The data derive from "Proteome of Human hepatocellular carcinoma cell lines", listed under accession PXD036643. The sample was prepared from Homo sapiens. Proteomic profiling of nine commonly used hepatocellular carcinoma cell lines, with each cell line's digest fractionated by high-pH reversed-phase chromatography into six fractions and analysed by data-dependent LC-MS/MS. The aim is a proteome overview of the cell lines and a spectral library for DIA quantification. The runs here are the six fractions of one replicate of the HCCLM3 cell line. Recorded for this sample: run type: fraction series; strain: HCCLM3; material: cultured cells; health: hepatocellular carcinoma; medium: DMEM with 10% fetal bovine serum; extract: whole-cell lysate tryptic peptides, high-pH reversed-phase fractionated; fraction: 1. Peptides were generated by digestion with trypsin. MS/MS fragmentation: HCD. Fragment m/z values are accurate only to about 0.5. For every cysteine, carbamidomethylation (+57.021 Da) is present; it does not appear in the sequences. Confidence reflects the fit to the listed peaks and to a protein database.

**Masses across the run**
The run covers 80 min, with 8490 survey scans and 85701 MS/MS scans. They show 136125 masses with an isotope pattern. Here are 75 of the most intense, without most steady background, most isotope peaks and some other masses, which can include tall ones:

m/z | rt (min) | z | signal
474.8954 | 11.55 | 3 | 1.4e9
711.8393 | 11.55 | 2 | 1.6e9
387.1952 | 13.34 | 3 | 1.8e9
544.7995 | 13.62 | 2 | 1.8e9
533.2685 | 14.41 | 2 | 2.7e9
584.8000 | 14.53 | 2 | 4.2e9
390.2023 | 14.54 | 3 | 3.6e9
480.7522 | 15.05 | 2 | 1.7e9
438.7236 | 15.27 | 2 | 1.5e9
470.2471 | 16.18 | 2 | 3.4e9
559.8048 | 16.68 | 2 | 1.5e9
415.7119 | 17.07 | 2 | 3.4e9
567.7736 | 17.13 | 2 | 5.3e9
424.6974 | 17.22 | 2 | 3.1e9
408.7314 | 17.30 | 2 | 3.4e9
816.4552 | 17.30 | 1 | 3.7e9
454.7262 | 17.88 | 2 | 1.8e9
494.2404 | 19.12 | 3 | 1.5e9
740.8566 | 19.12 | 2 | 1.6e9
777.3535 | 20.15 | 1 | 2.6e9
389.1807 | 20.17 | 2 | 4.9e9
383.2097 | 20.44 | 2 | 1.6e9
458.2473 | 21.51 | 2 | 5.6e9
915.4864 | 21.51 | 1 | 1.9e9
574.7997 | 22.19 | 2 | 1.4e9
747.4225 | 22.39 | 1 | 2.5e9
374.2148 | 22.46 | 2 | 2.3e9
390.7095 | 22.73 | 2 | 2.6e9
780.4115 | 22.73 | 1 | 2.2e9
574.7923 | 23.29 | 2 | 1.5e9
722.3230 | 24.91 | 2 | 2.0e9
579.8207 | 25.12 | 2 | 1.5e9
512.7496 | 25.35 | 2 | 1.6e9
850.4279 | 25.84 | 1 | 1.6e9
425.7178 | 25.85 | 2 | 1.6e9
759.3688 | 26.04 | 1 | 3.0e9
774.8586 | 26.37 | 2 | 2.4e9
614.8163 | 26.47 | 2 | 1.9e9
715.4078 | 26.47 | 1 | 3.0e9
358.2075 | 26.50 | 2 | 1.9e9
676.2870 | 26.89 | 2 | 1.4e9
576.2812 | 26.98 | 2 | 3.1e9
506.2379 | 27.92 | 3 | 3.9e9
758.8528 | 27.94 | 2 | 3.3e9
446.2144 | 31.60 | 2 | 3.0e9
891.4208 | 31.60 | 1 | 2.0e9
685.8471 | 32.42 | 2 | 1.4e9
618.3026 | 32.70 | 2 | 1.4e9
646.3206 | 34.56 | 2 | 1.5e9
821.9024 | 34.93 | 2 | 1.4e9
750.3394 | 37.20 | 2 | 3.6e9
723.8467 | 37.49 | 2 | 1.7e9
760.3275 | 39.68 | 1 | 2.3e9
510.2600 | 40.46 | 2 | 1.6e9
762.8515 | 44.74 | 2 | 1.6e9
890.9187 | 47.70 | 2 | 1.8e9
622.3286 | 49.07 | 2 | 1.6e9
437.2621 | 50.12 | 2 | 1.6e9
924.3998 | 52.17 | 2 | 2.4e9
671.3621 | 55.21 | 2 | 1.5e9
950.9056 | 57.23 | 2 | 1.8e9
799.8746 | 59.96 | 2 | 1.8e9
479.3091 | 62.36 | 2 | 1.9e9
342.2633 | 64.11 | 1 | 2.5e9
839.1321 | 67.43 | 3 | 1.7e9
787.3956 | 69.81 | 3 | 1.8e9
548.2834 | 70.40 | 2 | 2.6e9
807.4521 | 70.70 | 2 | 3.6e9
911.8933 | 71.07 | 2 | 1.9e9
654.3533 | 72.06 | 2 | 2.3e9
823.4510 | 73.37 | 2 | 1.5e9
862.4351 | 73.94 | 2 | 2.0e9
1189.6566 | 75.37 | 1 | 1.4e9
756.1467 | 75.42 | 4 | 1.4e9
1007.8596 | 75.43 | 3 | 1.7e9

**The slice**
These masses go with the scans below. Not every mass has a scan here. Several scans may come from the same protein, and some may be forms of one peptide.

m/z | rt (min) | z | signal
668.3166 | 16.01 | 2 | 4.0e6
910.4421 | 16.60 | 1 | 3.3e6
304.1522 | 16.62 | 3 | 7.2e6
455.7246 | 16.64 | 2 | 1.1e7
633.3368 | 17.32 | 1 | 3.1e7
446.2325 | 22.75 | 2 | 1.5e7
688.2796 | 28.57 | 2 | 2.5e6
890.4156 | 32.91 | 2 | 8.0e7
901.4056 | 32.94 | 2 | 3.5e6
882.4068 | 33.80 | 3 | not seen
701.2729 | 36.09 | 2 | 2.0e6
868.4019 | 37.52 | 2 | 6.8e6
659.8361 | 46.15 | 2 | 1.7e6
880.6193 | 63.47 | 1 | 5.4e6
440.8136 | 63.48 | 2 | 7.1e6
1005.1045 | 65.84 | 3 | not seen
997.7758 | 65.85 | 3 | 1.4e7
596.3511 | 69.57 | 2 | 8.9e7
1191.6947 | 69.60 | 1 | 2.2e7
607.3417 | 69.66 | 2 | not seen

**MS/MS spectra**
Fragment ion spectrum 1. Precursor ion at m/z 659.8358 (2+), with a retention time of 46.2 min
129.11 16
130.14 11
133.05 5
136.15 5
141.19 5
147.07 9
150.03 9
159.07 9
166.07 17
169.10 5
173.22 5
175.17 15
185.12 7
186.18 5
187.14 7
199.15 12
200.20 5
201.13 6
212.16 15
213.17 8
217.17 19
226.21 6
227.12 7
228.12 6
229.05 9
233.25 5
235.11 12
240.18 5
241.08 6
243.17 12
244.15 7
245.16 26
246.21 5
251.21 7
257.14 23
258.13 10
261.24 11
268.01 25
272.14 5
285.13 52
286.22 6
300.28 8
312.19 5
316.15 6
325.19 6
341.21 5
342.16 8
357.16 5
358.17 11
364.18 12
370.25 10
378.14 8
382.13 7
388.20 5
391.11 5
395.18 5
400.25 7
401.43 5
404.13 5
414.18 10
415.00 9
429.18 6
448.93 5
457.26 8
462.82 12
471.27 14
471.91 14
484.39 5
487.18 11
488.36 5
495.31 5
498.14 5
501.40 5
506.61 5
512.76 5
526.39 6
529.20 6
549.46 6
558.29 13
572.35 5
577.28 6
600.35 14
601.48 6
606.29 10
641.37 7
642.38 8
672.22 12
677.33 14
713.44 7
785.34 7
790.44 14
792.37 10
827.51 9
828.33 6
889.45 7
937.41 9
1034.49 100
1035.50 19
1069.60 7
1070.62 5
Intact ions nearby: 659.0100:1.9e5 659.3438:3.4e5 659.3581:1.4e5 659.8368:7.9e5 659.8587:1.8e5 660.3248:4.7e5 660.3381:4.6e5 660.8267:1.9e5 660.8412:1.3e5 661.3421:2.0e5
Fragment assignments:
mz,ion
175.17,y1
606.29,y5
677.33,y6
790.44,y7
937.41,y8
1034.49,y9
285.13,b2
382.13,b3
529.20,b4
642.38,b5
713.44,b6
272.14,y2-NH3
364.18,b3-H2O
257.14,a2
136.15,imm Y
1035.50,y9+i
Ranked matches: {"FHPFIAGPYNR": "99%"}
Source protein: Vigilin (HDLBP, Q00341)

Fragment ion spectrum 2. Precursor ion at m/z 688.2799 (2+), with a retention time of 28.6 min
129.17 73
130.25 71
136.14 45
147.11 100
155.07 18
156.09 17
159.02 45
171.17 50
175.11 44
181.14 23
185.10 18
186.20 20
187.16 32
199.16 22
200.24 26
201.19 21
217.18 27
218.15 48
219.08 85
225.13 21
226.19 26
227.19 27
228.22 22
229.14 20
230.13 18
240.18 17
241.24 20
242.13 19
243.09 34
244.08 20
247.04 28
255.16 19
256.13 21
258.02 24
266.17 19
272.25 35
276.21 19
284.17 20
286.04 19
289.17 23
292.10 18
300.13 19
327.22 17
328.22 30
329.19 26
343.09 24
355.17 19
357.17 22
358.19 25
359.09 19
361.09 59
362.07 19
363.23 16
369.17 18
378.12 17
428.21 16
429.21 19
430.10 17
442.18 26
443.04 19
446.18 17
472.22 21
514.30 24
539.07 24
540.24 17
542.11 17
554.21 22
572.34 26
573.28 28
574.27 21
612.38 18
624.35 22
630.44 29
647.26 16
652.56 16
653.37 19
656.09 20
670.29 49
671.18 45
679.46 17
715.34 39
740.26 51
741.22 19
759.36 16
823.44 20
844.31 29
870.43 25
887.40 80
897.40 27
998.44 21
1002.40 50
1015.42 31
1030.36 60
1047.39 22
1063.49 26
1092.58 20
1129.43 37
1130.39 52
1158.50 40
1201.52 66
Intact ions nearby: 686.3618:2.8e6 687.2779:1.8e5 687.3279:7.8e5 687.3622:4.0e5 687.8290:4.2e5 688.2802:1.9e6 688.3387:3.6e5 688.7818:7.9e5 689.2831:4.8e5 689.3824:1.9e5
Fragment assignments:
mz,ion
147.11,y1
218.15,y2
740.26,y7
887.40,y8
1015.42,y9
1129.43,y10
247.04,b2
361.09,b3
844.31,b7
1030.36,b9
1158.50,b10
129.17,y1-H2O
328.22,y3-H2O
514.30,y5-H2O
998.44,y9-NH3
343.09,b3-H2O
472.22,b4-NH3
219.08,a2
679.46,precursor-H2O^2
362.07,b3+i
741.22,y7+i
Ranked matches: {"DMNQFGEGEQAK + a sodium ion in place of a proton (+21.982 Da) (site open)": "90%"}
Source protein: Vigilin (HDLBP, Q00341)

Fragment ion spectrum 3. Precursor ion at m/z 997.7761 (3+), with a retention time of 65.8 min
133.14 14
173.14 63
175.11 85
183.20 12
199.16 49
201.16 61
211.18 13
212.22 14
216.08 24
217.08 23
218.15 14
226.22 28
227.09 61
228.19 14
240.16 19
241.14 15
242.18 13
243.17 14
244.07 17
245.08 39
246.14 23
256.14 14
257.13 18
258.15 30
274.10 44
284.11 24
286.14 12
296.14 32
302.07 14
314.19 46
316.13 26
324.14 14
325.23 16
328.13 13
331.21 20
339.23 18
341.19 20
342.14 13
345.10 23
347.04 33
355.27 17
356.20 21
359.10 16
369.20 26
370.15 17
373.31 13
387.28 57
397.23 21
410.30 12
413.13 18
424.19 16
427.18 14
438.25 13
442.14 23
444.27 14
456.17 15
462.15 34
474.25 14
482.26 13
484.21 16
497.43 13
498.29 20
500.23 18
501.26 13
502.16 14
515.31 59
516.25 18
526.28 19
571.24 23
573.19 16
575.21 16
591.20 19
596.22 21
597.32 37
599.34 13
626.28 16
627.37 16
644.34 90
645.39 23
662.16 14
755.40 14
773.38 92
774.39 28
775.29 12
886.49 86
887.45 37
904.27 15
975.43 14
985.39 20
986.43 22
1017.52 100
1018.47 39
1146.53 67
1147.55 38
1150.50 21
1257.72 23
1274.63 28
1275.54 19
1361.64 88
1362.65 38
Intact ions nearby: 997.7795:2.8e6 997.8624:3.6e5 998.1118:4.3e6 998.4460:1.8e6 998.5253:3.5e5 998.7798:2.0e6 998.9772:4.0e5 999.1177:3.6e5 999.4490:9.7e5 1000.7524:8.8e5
Fragment assignments:
mz,ion
175.11,y1
274.10,y2
387.28,y3
515.31,y4
258.15,y4^2
644.34,y5
773.38,y6
886.49,y7
1017.52,y8
1146.53,y9
1274.63,y10
1361.64,y11
201.16,b2
314.19,b3
474.25,b4
904.27,b8
975.43,b9
256.14,y2-H2O
257.13,y2-NH3
369.20,y3-H2O
498.29,y4-NH3
755.40,y6-H2O
296.14,b3-H2O
456.17,b4-H2O
173.14,a2
286.14,a3
516.25,y4+i
645.39,y5+i
774.39,y6+i
887.45,y7+i
1018.47,y8+i
1147.55,y9+i
1275.54,y10+i
1362.65,y11+i
Ranked matches: {"SLLCGEDEAADENPESQEMLEEQLVR": "99%"}
Source protein: Exportin-5 (XPO5, Q9HAV4)

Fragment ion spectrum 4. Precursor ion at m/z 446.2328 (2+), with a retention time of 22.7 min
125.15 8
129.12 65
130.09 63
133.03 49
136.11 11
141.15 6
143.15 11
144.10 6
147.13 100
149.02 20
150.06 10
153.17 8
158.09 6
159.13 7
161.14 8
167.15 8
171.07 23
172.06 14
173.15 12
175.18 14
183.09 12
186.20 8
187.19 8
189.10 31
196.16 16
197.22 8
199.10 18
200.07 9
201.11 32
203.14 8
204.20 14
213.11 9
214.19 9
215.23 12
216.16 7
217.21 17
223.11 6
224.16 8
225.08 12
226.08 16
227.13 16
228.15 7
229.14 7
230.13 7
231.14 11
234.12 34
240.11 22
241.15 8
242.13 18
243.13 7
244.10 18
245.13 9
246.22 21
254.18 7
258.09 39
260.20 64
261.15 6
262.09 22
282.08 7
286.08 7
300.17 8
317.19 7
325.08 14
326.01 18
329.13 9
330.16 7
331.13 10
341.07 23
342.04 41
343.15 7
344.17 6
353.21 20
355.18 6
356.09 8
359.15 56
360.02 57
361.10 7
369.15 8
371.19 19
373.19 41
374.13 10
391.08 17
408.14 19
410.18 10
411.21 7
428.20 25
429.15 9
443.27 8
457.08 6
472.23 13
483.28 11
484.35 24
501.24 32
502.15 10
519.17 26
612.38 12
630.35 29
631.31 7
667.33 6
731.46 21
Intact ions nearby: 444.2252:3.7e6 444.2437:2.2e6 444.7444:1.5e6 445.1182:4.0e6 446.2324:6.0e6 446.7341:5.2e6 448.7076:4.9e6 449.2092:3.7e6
Fragment assignments:
mz,ion
147.13,y1
260.20,y2
373.19,y3
501.24,y4
630.35,y5
731.46,y6
262.09,b2
391.08,b3
519.17,b4
129.12,y1-H2O
355.18,y3-H2O
484.35,y4-NH3
612.38,y5-H2O
244.10,b2-H2O
133.03,a1
234.12,a2
374.13,y3+i
631.31,y5+i
Ranked matches: {"CTEQILK": "99%"}
Source protein: Exportin-5 (XPO5, Q9HAV4)

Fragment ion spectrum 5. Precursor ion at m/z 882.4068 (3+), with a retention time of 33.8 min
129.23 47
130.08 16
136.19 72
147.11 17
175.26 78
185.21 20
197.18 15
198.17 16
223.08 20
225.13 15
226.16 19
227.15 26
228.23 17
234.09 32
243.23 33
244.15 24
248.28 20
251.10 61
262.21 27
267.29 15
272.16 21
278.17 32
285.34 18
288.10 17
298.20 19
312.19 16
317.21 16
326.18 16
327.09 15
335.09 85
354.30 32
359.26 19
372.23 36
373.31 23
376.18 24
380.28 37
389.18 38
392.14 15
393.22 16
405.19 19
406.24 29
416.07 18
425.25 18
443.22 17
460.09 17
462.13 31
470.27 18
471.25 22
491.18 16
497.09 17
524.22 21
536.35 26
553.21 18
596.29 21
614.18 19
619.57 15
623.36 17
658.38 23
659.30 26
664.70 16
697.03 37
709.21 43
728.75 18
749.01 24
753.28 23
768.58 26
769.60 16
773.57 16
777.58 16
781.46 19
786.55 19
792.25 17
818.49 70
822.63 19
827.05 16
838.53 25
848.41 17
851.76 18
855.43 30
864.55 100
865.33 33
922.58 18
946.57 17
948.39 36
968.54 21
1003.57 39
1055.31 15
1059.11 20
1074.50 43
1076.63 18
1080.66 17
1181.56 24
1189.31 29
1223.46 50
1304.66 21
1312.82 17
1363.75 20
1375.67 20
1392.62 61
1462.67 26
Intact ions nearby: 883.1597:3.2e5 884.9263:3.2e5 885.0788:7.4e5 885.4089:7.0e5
Fragment assignments:
mz,ion
175.26,y1
288.10,y2
658.38,y5
946.57,y7
1003.57,y8
1074.50,y9
1304.66,y11
1375.67,y12
1462.67,y13
251.10,b2
380.28,b3
1055.31,b9
728.75,b13^2
777.58,b14-H2O^2
223.08,a2
786.55,y6 or b14^2
Ranked matches: {"IHETQETTDKSADDAGCQLQELR": "99%"}
Source protein: MORC family CW-type zinc finger protein 3 (MORC3, Q14149)

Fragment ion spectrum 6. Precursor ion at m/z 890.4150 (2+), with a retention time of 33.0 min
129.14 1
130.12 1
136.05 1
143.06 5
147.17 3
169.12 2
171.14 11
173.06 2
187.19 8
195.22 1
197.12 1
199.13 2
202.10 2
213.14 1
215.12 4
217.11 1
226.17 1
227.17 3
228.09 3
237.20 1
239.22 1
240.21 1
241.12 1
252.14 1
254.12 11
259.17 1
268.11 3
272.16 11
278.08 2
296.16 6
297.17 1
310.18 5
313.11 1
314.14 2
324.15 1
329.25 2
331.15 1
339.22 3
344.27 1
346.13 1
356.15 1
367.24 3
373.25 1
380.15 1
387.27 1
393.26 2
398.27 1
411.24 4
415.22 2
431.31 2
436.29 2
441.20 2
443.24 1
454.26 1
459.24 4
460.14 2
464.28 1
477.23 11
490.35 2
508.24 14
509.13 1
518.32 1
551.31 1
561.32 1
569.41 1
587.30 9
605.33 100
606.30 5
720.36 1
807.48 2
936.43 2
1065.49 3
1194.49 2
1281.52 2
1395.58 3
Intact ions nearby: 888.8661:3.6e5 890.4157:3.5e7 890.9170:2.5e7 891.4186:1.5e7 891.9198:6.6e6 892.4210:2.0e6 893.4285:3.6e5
Fragment assignments:
mz,ion
147.17,y1
310.18,y2
411.24,y3
508.24,y4
605.33,y5
1065.49,y9
1281.52,y11
1395.58,y12
171.14,b2
272.16,b3
587.30,y5-H2O
254.12,b3-H2O
367.24,b4-H2O
143.06,a2
509.13,y4+i
606.30,y5+i
Ranked matches: {"VATLNSEEESDPPTYK": "99%"}
Source protein: Vigilin (HDLBP, Q00341)

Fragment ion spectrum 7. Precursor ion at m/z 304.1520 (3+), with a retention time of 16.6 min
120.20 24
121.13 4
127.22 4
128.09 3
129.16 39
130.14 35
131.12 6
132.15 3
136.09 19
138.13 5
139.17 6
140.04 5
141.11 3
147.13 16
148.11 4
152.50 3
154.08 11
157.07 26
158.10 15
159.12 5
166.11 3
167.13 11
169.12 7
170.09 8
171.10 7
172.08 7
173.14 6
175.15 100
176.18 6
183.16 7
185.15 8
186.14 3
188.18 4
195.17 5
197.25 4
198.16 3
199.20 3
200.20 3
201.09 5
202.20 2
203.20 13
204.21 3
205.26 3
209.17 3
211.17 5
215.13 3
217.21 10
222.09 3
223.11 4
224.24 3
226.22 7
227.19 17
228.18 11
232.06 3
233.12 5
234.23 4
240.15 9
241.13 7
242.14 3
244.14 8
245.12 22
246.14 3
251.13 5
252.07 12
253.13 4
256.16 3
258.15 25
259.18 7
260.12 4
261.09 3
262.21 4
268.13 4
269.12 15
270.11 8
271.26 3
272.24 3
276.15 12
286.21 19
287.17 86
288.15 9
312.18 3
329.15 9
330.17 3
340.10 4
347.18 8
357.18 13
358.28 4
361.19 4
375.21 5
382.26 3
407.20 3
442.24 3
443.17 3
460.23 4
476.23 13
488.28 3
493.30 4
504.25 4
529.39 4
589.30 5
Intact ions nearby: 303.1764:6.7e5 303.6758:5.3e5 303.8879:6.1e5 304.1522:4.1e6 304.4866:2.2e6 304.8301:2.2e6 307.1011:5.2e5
Fragment assignments:
mz,ion
175.15,y1
407.20,y3
269.12,y4^2
375.21,b3
504.25,b4
157.07,y1-H2O
357.18,b3-H2O
347.18,a3
258.15,b2-H2O or y2-H2O
276.15,y2 or b2
120.20,imm F
Ranked matches: {"QFVEMTR": "85%"}
Source protein: Coatomer subunit delta (ARCN1, P48444)

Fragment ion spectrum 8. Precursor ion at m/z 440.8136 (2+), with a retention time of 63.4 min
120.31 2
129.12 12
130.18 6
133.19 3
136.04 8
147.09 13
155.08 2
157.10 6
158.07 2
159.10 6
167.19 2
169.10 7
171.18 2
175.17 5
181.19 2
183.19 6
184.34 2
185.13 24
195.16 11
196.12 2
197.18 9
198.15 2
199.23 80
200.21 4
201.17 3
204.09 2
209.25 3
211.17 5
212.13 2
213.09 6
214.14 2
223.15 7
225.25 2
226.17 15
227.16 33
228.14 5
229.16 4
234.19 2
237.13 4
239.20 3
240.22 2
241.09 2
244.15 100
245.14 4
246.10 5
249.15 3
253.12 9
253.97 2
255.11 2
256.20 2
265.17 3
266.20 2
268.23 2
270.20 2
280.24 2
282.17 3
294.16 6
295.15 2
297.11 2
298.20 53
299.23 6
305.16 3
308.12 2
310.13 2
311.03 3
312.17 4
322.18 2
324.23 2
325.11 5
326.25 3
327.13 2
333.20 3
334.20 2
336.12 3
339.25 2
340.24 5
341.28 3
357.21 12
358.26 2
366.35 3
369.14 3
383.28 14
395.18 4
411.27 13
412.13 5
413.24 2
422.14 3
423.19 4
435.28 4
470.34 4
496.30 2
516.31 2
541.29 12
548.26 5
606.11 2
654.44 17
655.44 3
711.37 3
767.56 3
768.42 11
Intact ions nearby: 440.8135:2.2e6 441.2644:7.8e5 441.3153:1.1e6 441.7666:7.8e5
Fragment assignments:
mz,ion
147.09,y1
244.15,y2
357.21,y3
470.34,y4
541.29,y5
654.44,y6
767.56,y7
227.16,b2
411.27,b4
129.12,y1-H2O
226.17,y2-H2O
322.18,b3-H2O
199.23,a2
312.17,a3
383.28,a4
358.26,y3+i
655.44,y6+i
Ranked matches: {"LLLAIIPK": "99%"}
Source protein: Exportin-5 (XPO5, Q9HAV4)

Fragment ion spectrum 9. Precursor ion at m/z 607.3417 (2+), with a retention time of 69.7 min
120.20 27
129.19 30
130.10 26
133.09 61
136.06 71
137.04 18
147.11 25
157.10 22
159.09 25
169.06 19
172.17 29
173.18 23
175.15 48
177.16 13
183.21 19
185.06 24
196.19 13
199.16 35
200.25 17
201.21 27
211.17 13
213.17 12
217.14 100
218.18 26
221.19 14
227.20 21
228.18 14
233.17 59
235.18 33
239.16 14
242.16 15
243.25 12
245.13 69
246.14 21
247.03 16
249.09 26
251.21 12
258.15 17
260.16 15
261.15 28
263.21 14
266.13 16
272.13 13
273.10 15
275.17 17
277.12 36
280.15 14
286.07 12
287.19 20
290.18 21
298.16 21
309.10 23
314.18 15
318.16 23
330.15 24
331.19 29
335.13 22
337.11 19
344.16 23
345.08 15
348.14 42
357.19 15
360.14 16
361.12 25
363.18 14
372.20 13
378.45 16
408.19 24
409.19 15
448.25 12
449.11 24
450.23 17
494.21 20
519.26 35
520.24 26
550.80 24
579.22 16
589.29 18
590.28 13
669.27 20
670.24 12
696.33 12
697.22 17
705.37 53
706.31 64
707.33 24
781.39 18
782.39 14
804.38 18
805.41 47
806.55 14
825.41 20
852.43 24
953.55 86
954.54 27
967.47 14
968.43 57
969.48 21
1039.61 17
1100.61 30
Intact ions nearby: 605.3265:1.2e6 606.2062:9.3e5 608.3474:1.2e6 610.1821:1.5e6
Fragment assignments:
mz,ion
147.11,y1
260.16,y2
781.39,y7
852.43,y8
953.55,y9
1100.61,y10
261.15,b2
129.19,y1-H2O
242.16,y2-H2O
344.16,b3-H2O
233.17,a2
120.20,imm F
Ranked matches: {"LFTAESLIGLK + a sodium ion in place of a proton (+21.982 Da) (site open)": "40%"}
Source protein: Coatomer subunit delta (ARCN1, P48444), if the peptide is right

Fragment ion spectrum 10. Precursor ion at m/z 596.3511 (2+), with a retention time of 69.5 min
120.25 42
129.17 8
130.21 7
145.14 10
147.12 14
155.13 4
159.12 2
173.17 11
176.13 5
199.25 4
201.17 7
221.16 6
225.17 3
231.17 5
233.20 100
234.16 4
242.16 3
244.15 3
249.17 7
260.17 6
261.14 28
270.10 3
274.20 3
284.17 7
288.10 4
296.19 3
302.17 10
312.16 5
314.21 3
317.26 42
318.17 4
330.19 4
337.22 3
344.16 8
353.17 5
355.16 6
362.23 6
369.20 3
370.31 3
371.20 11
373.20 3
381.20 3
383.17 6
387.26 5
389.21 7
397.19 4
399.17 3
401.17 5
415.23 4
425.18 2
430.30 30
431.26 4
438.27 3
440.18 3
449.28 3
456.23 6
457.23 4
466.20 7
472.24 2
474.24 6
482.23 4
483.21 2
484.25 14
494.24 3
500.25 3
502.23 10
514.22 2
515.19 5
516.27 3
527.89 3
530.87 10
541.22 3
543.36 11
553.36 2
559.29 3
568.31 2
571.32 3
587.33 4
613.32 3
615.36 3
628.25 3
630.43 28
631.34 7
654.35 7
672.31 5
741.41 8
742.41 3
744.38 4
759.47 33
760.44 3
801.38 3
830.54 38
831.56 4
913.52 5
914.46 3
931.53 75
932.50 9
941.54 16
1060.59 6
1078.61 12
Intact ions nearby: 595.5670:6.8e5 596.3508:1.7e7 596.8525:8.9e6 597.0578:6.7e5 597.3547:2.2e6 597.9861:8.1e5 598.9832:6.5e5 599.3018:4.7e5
Fragment assignments:
mz,ion
147.12,y1
260.17,y2
317.26,y3
430.30,y4
543.36,y5
630.43,y6
759.47,y7
830.54,y8
931.53,y9
1078.61,y10
261.14,b2
362.23,b3
129.17,y1-H2O
242.16,y2-H2O
741.41,y7-H2O
371.20,y7-H2O^2
913.52,y9-H2O
1060.59,y10-H2O
530.87,y10-H2O^2
344.16,b3-H2O
415.23,b4-H2O
744.38,b7-H2O
233.20,a2
120.25,imm F
431.26,y4+i
760.44,y7+i
831.56,y8+i
Ranked matches: {"LFTAESLIGLK": "99%"}
Source protein: Coatomer subunit delta (ARCN1, P48444)

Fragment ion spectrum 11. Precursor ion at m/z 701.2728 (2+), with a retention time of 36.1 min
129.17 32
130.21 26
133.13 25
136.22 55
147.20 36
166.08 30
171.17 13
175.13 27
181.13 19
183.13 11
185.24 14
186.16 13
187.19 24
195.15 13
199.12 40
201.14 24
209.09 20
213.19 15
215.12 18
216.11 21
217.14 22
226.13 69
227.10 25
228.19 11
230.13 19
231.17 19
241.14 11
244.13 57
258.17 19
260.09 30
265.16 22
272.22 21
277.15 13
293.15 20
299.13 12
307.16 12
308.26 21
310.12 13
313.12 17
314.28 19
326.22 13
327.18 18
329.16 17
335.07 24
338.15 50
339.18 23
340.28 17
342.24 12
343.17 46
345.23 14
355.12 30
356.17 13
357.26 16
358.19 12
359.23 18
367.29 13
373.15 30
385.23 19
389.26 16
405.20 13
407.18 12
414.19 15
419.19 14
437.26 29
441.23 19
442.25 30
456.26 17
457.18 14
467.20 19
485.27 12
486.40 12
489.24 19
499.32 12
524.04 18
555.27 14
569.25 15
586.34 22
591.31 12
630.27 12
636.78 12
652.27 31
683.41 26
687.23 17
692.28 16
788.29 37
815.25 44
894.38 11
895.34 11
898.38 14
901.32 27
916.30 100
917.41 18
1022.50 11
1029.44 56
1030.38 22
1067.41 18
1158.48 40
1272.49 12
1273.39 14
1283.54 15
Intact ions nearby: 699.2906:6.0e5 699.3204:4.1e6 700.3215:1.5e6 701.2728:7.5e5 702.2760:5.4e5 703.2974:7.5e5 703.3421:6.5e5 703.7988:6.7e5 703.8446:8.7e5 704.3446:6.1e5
Fragment assignments: -
Ranked matches: none found

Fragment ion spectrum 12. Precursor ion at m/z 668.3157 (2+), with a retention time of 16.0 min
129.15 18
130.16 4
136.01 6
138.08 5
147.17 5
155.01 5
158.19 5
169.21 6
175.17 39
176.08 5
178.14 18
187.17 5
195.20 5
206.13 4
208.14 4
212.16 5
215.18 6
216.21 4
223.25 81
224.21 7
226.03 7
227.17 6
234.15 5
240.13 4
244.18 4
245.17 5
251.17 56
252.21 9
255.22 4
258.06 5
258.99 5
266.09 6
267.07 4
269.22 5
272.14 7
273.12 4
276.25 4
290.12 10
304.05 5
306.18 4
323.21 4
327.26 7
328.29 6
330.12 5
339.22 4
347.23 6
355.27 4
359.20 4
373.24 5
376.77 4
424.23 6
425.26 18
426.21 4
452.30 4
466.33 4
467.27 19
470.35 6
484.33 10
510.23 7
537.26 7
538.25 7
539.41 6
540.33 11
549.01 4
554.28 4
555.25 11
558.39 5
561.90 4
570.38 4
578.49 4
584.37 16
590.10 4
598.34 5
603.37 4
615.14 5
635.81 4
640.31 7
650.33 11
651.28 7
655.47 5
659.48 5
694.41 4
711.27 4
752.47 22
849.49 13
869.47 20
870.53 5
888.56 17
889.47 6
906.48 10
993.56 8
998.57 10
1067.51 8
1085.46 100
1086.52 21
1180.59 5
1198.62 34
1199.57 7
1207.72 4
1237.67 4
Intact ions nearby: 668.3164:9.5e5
Fragment assignments:
mz,ion
175.17,y1
276.25,y2
347.23,y3
510.23,y4
869.47,y8
998.57,y9
1085.46,y10
1198.62,y11
251.17,b2
467.27,b4
158.19,y1-NH3
694.41,y6-NH3
1067.51,y10-H2O
1180.59,y11-H2O
223.25,a2
870.53,y8+i
1086.52,y10+i
1199.57,y11+i
Ranked matches: {"HLSEGTNSYATR": "99%"}
Source protein: MORC family CW-type zinc finger protein 3 (MORC3, Q14149)

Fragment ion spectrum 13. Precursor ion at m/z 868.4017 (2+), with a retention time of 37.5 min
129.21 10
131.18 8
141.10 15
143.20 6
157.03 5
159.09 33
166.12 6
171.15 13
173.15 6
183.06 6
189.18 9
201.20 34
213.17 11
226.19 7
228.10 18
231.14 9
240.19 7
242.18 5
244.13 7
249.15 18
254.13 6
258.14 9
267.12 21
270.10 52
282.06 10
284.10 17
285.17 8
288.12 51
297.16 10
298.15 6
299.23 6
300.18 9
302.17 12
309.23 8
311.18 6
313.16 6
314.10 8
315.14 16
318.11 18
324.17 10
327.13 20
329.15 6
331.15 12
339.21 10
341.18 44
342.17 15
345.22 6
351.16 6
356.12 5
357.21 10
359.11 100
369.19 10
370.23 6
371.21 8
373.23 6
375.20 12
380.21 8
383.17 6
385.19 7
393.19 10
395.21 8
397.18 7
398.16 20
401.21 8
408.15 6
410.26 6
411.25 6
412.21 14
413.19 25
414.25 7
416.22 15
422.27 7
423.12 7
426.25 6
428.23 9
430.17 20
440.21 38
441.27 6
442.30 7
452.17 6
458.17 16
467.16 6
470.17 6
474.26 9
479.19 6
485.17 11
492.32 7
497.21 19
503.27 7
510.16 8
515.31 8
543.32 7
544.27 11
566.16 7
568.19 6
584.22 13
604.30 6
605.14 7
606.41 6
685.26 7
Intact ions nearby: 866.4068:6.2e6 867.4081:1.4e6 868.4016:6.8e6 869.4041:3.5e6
Fragment assignments: -
Ranked matches: unassigned

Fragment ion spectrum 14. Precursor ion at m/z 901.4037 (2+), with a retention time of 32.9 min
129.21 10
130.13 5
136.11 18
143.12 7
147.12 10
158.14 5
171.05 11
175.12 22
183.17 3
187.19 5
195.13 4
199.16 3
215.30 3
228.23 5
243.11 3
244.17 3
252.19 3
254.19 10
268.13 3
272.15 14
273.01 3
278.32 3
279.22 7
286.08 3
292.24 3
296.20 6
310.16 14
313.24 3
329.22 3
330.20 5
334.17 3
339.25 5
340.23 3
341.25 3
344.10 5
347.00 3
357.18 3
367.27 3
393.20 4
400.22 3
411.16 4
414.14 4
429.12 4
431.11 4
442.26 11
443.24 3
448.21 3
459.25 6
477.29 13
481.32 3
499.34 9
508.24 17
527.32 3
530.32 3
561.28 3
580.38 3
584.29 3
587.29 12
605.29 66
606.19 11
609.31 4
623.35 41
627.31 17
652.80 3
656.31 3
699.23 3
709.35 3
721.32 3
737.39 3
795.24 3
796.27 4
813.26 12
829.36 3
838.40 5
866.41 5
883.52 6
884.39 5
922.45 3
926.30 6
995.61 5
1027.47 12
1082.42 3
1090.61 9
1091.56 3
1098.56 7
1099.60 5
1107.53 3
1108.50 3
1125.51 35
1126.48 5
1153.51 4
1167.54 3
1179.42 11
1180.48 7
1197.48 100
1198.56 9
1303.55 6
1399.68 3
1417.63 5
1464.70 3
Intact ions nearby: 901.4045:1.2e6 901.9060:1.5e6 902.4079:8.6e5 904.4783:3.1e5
Fragment assignments: -
Ranked matches: no reliable match

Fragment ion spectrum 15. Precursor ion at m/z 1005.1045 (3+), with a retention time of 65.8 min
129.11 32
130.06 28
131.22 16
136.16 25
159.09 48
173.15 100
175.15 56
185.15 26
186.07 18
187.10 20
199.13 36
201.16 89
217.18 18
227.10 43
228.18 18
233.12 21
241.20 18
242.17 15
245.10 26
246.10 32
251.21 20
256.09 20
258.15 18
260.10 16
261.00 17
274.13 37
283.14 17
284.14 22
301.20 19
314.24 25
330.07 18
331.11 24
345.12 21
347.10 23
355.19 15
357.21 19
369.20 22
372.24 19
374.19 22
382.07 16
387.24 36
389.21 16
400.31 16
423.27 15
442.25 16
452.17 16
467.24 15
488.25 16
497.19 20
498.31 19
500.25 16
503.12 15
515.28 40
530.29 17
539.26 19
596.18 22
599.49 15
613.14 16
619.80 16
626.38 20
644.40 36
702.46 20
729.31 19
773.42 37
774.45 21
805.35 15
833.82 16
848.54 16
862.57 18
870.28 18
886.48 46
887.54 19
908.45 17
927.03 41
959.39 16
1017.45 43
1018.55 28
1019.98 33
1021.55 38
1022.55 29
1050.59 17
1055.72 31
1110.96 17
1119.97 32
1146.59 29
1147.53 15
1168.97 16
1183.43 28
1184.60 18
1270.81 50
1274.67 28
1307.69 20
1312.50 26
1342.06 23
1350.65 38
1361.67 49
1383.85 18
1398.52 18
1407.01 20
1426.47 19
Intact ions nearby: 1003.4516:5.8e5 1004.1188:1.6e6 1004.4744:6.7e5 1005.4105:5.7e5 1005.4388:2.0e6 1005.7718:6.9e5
Against scan 3, this peptide measures about 21.99 Da heavier. Shared peaks include that scan's y4^2, y5, y6, y7, y8, y9, y10 and y11.
Fragment assignments:
mz,ion
175.15,y1
274.13,y2
387.24,y3
515.28,y4
258.15,y4^2
644.40,y5
773.42,y6
886.48,y7
1017.45,y8
1146.59,y9
1274.67,y10
1361.67,y11
805.35,y13^2
862.57,y14^2
927.03,y15^2
1019.98,y17^2
1055.72,y18^2
1119.97,y19^2
1270.81,y22^2
1350.65,y23^2
1407.01,y24^2
201.16,b2
314.24,b3
870.28,b16^2
626.38,y5-H2O
173.15,a2
774.45,y6+i
887.54,y7+i
1018.55,y8+i
1147.53,y9+i
Ranked matches: {"SLLCGEDEAADENPESQEMLEEQLVR, carrying a sodium ion in place of a proton (+21.982 Da) at an undetermined site": "90%"}
Source protein: Exportin-5 (XPO5, Q9HAV4)

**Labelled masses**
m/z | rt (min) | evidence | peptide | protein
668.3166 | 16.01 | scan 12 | HLSEGTNSYATR | MORC3
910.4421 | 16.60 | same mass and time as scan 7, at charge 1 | QFVEMTR | ARCN1
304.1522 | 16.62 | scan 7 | QFVEMTR | ARCN1
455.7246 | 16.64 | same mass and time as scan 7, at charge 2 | QFVEMTR | ARCN1
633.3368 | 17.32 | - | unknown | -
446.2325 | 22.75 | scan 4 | CTEQILK | XPO5
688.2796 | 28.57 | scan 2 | DMNQFGEGEQAK and a sodium ion in place of a proton (+21.982 Da), position not fixed by the fragments | HDLBP
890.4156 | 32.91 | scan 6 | VATLNSEEESDPPTYK | HDLBP
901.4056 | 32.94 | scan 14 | unknown | -
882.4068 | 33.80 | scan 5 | IHETQETTDKSADDAGCQLQELR | MORC3
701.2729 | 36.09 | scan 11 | unknown | -
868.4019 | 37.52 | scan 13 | unknown | -
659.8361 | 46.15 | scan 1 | FHPFIAGPYNR | HDLBP
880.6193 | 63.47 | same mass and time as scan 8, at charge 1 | LLLAIIPK | XPO5
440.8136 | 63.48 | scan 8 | LLLAIIPK | XPO5
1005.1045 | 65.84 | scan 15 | SLLCGEDEAADENPESQEMLEEQLVR plus a sodium ion in place of a proton (+21.982 Da), site not determined | XPO5
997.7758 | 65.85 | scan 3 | SLLCGEDEAADENPESQEMLEEQLVR | XPO5
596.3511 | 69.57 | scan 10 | LFTAESLIGLK | ARCN1
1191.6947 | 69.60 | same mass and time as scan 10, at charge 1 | LFTAESLIGLK | ARCN1
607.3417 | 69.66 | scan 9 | LFTAESLIGLK and a sodium ion in place of a proton (+21.982 Da), position not fixed by the fragments (only a guess) | ARCN1, if the peptide is right

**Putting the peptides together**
- Scans 1, 2 and 6: 3 peptides of Vigilin (HDLBP, Q00341). These scans cover residues 26-41, 91-102 and 233-243 of its 1268 residues.
- Scans 3, 4, 8 and 15: 3 peptides of Exportin-5 (XPO5, Q9HAV4). These scans cover residues 389-396, 765-771 and 938-963 of its 1204 residues.
- Scans 5 and 12: 2 peptides of MORC family CW-type zinc finger protein 3 (MORC3, Q14149). These scans cover residues 512-523 and 678-700 of its 939 residues.
- Scans 7 and 10: 2 peptides of Coatomer subunit delta (ARCN1, P48444). These scans cover residues 20-26 and 337-347 of its 511 residues. Scan 9 may belong here too.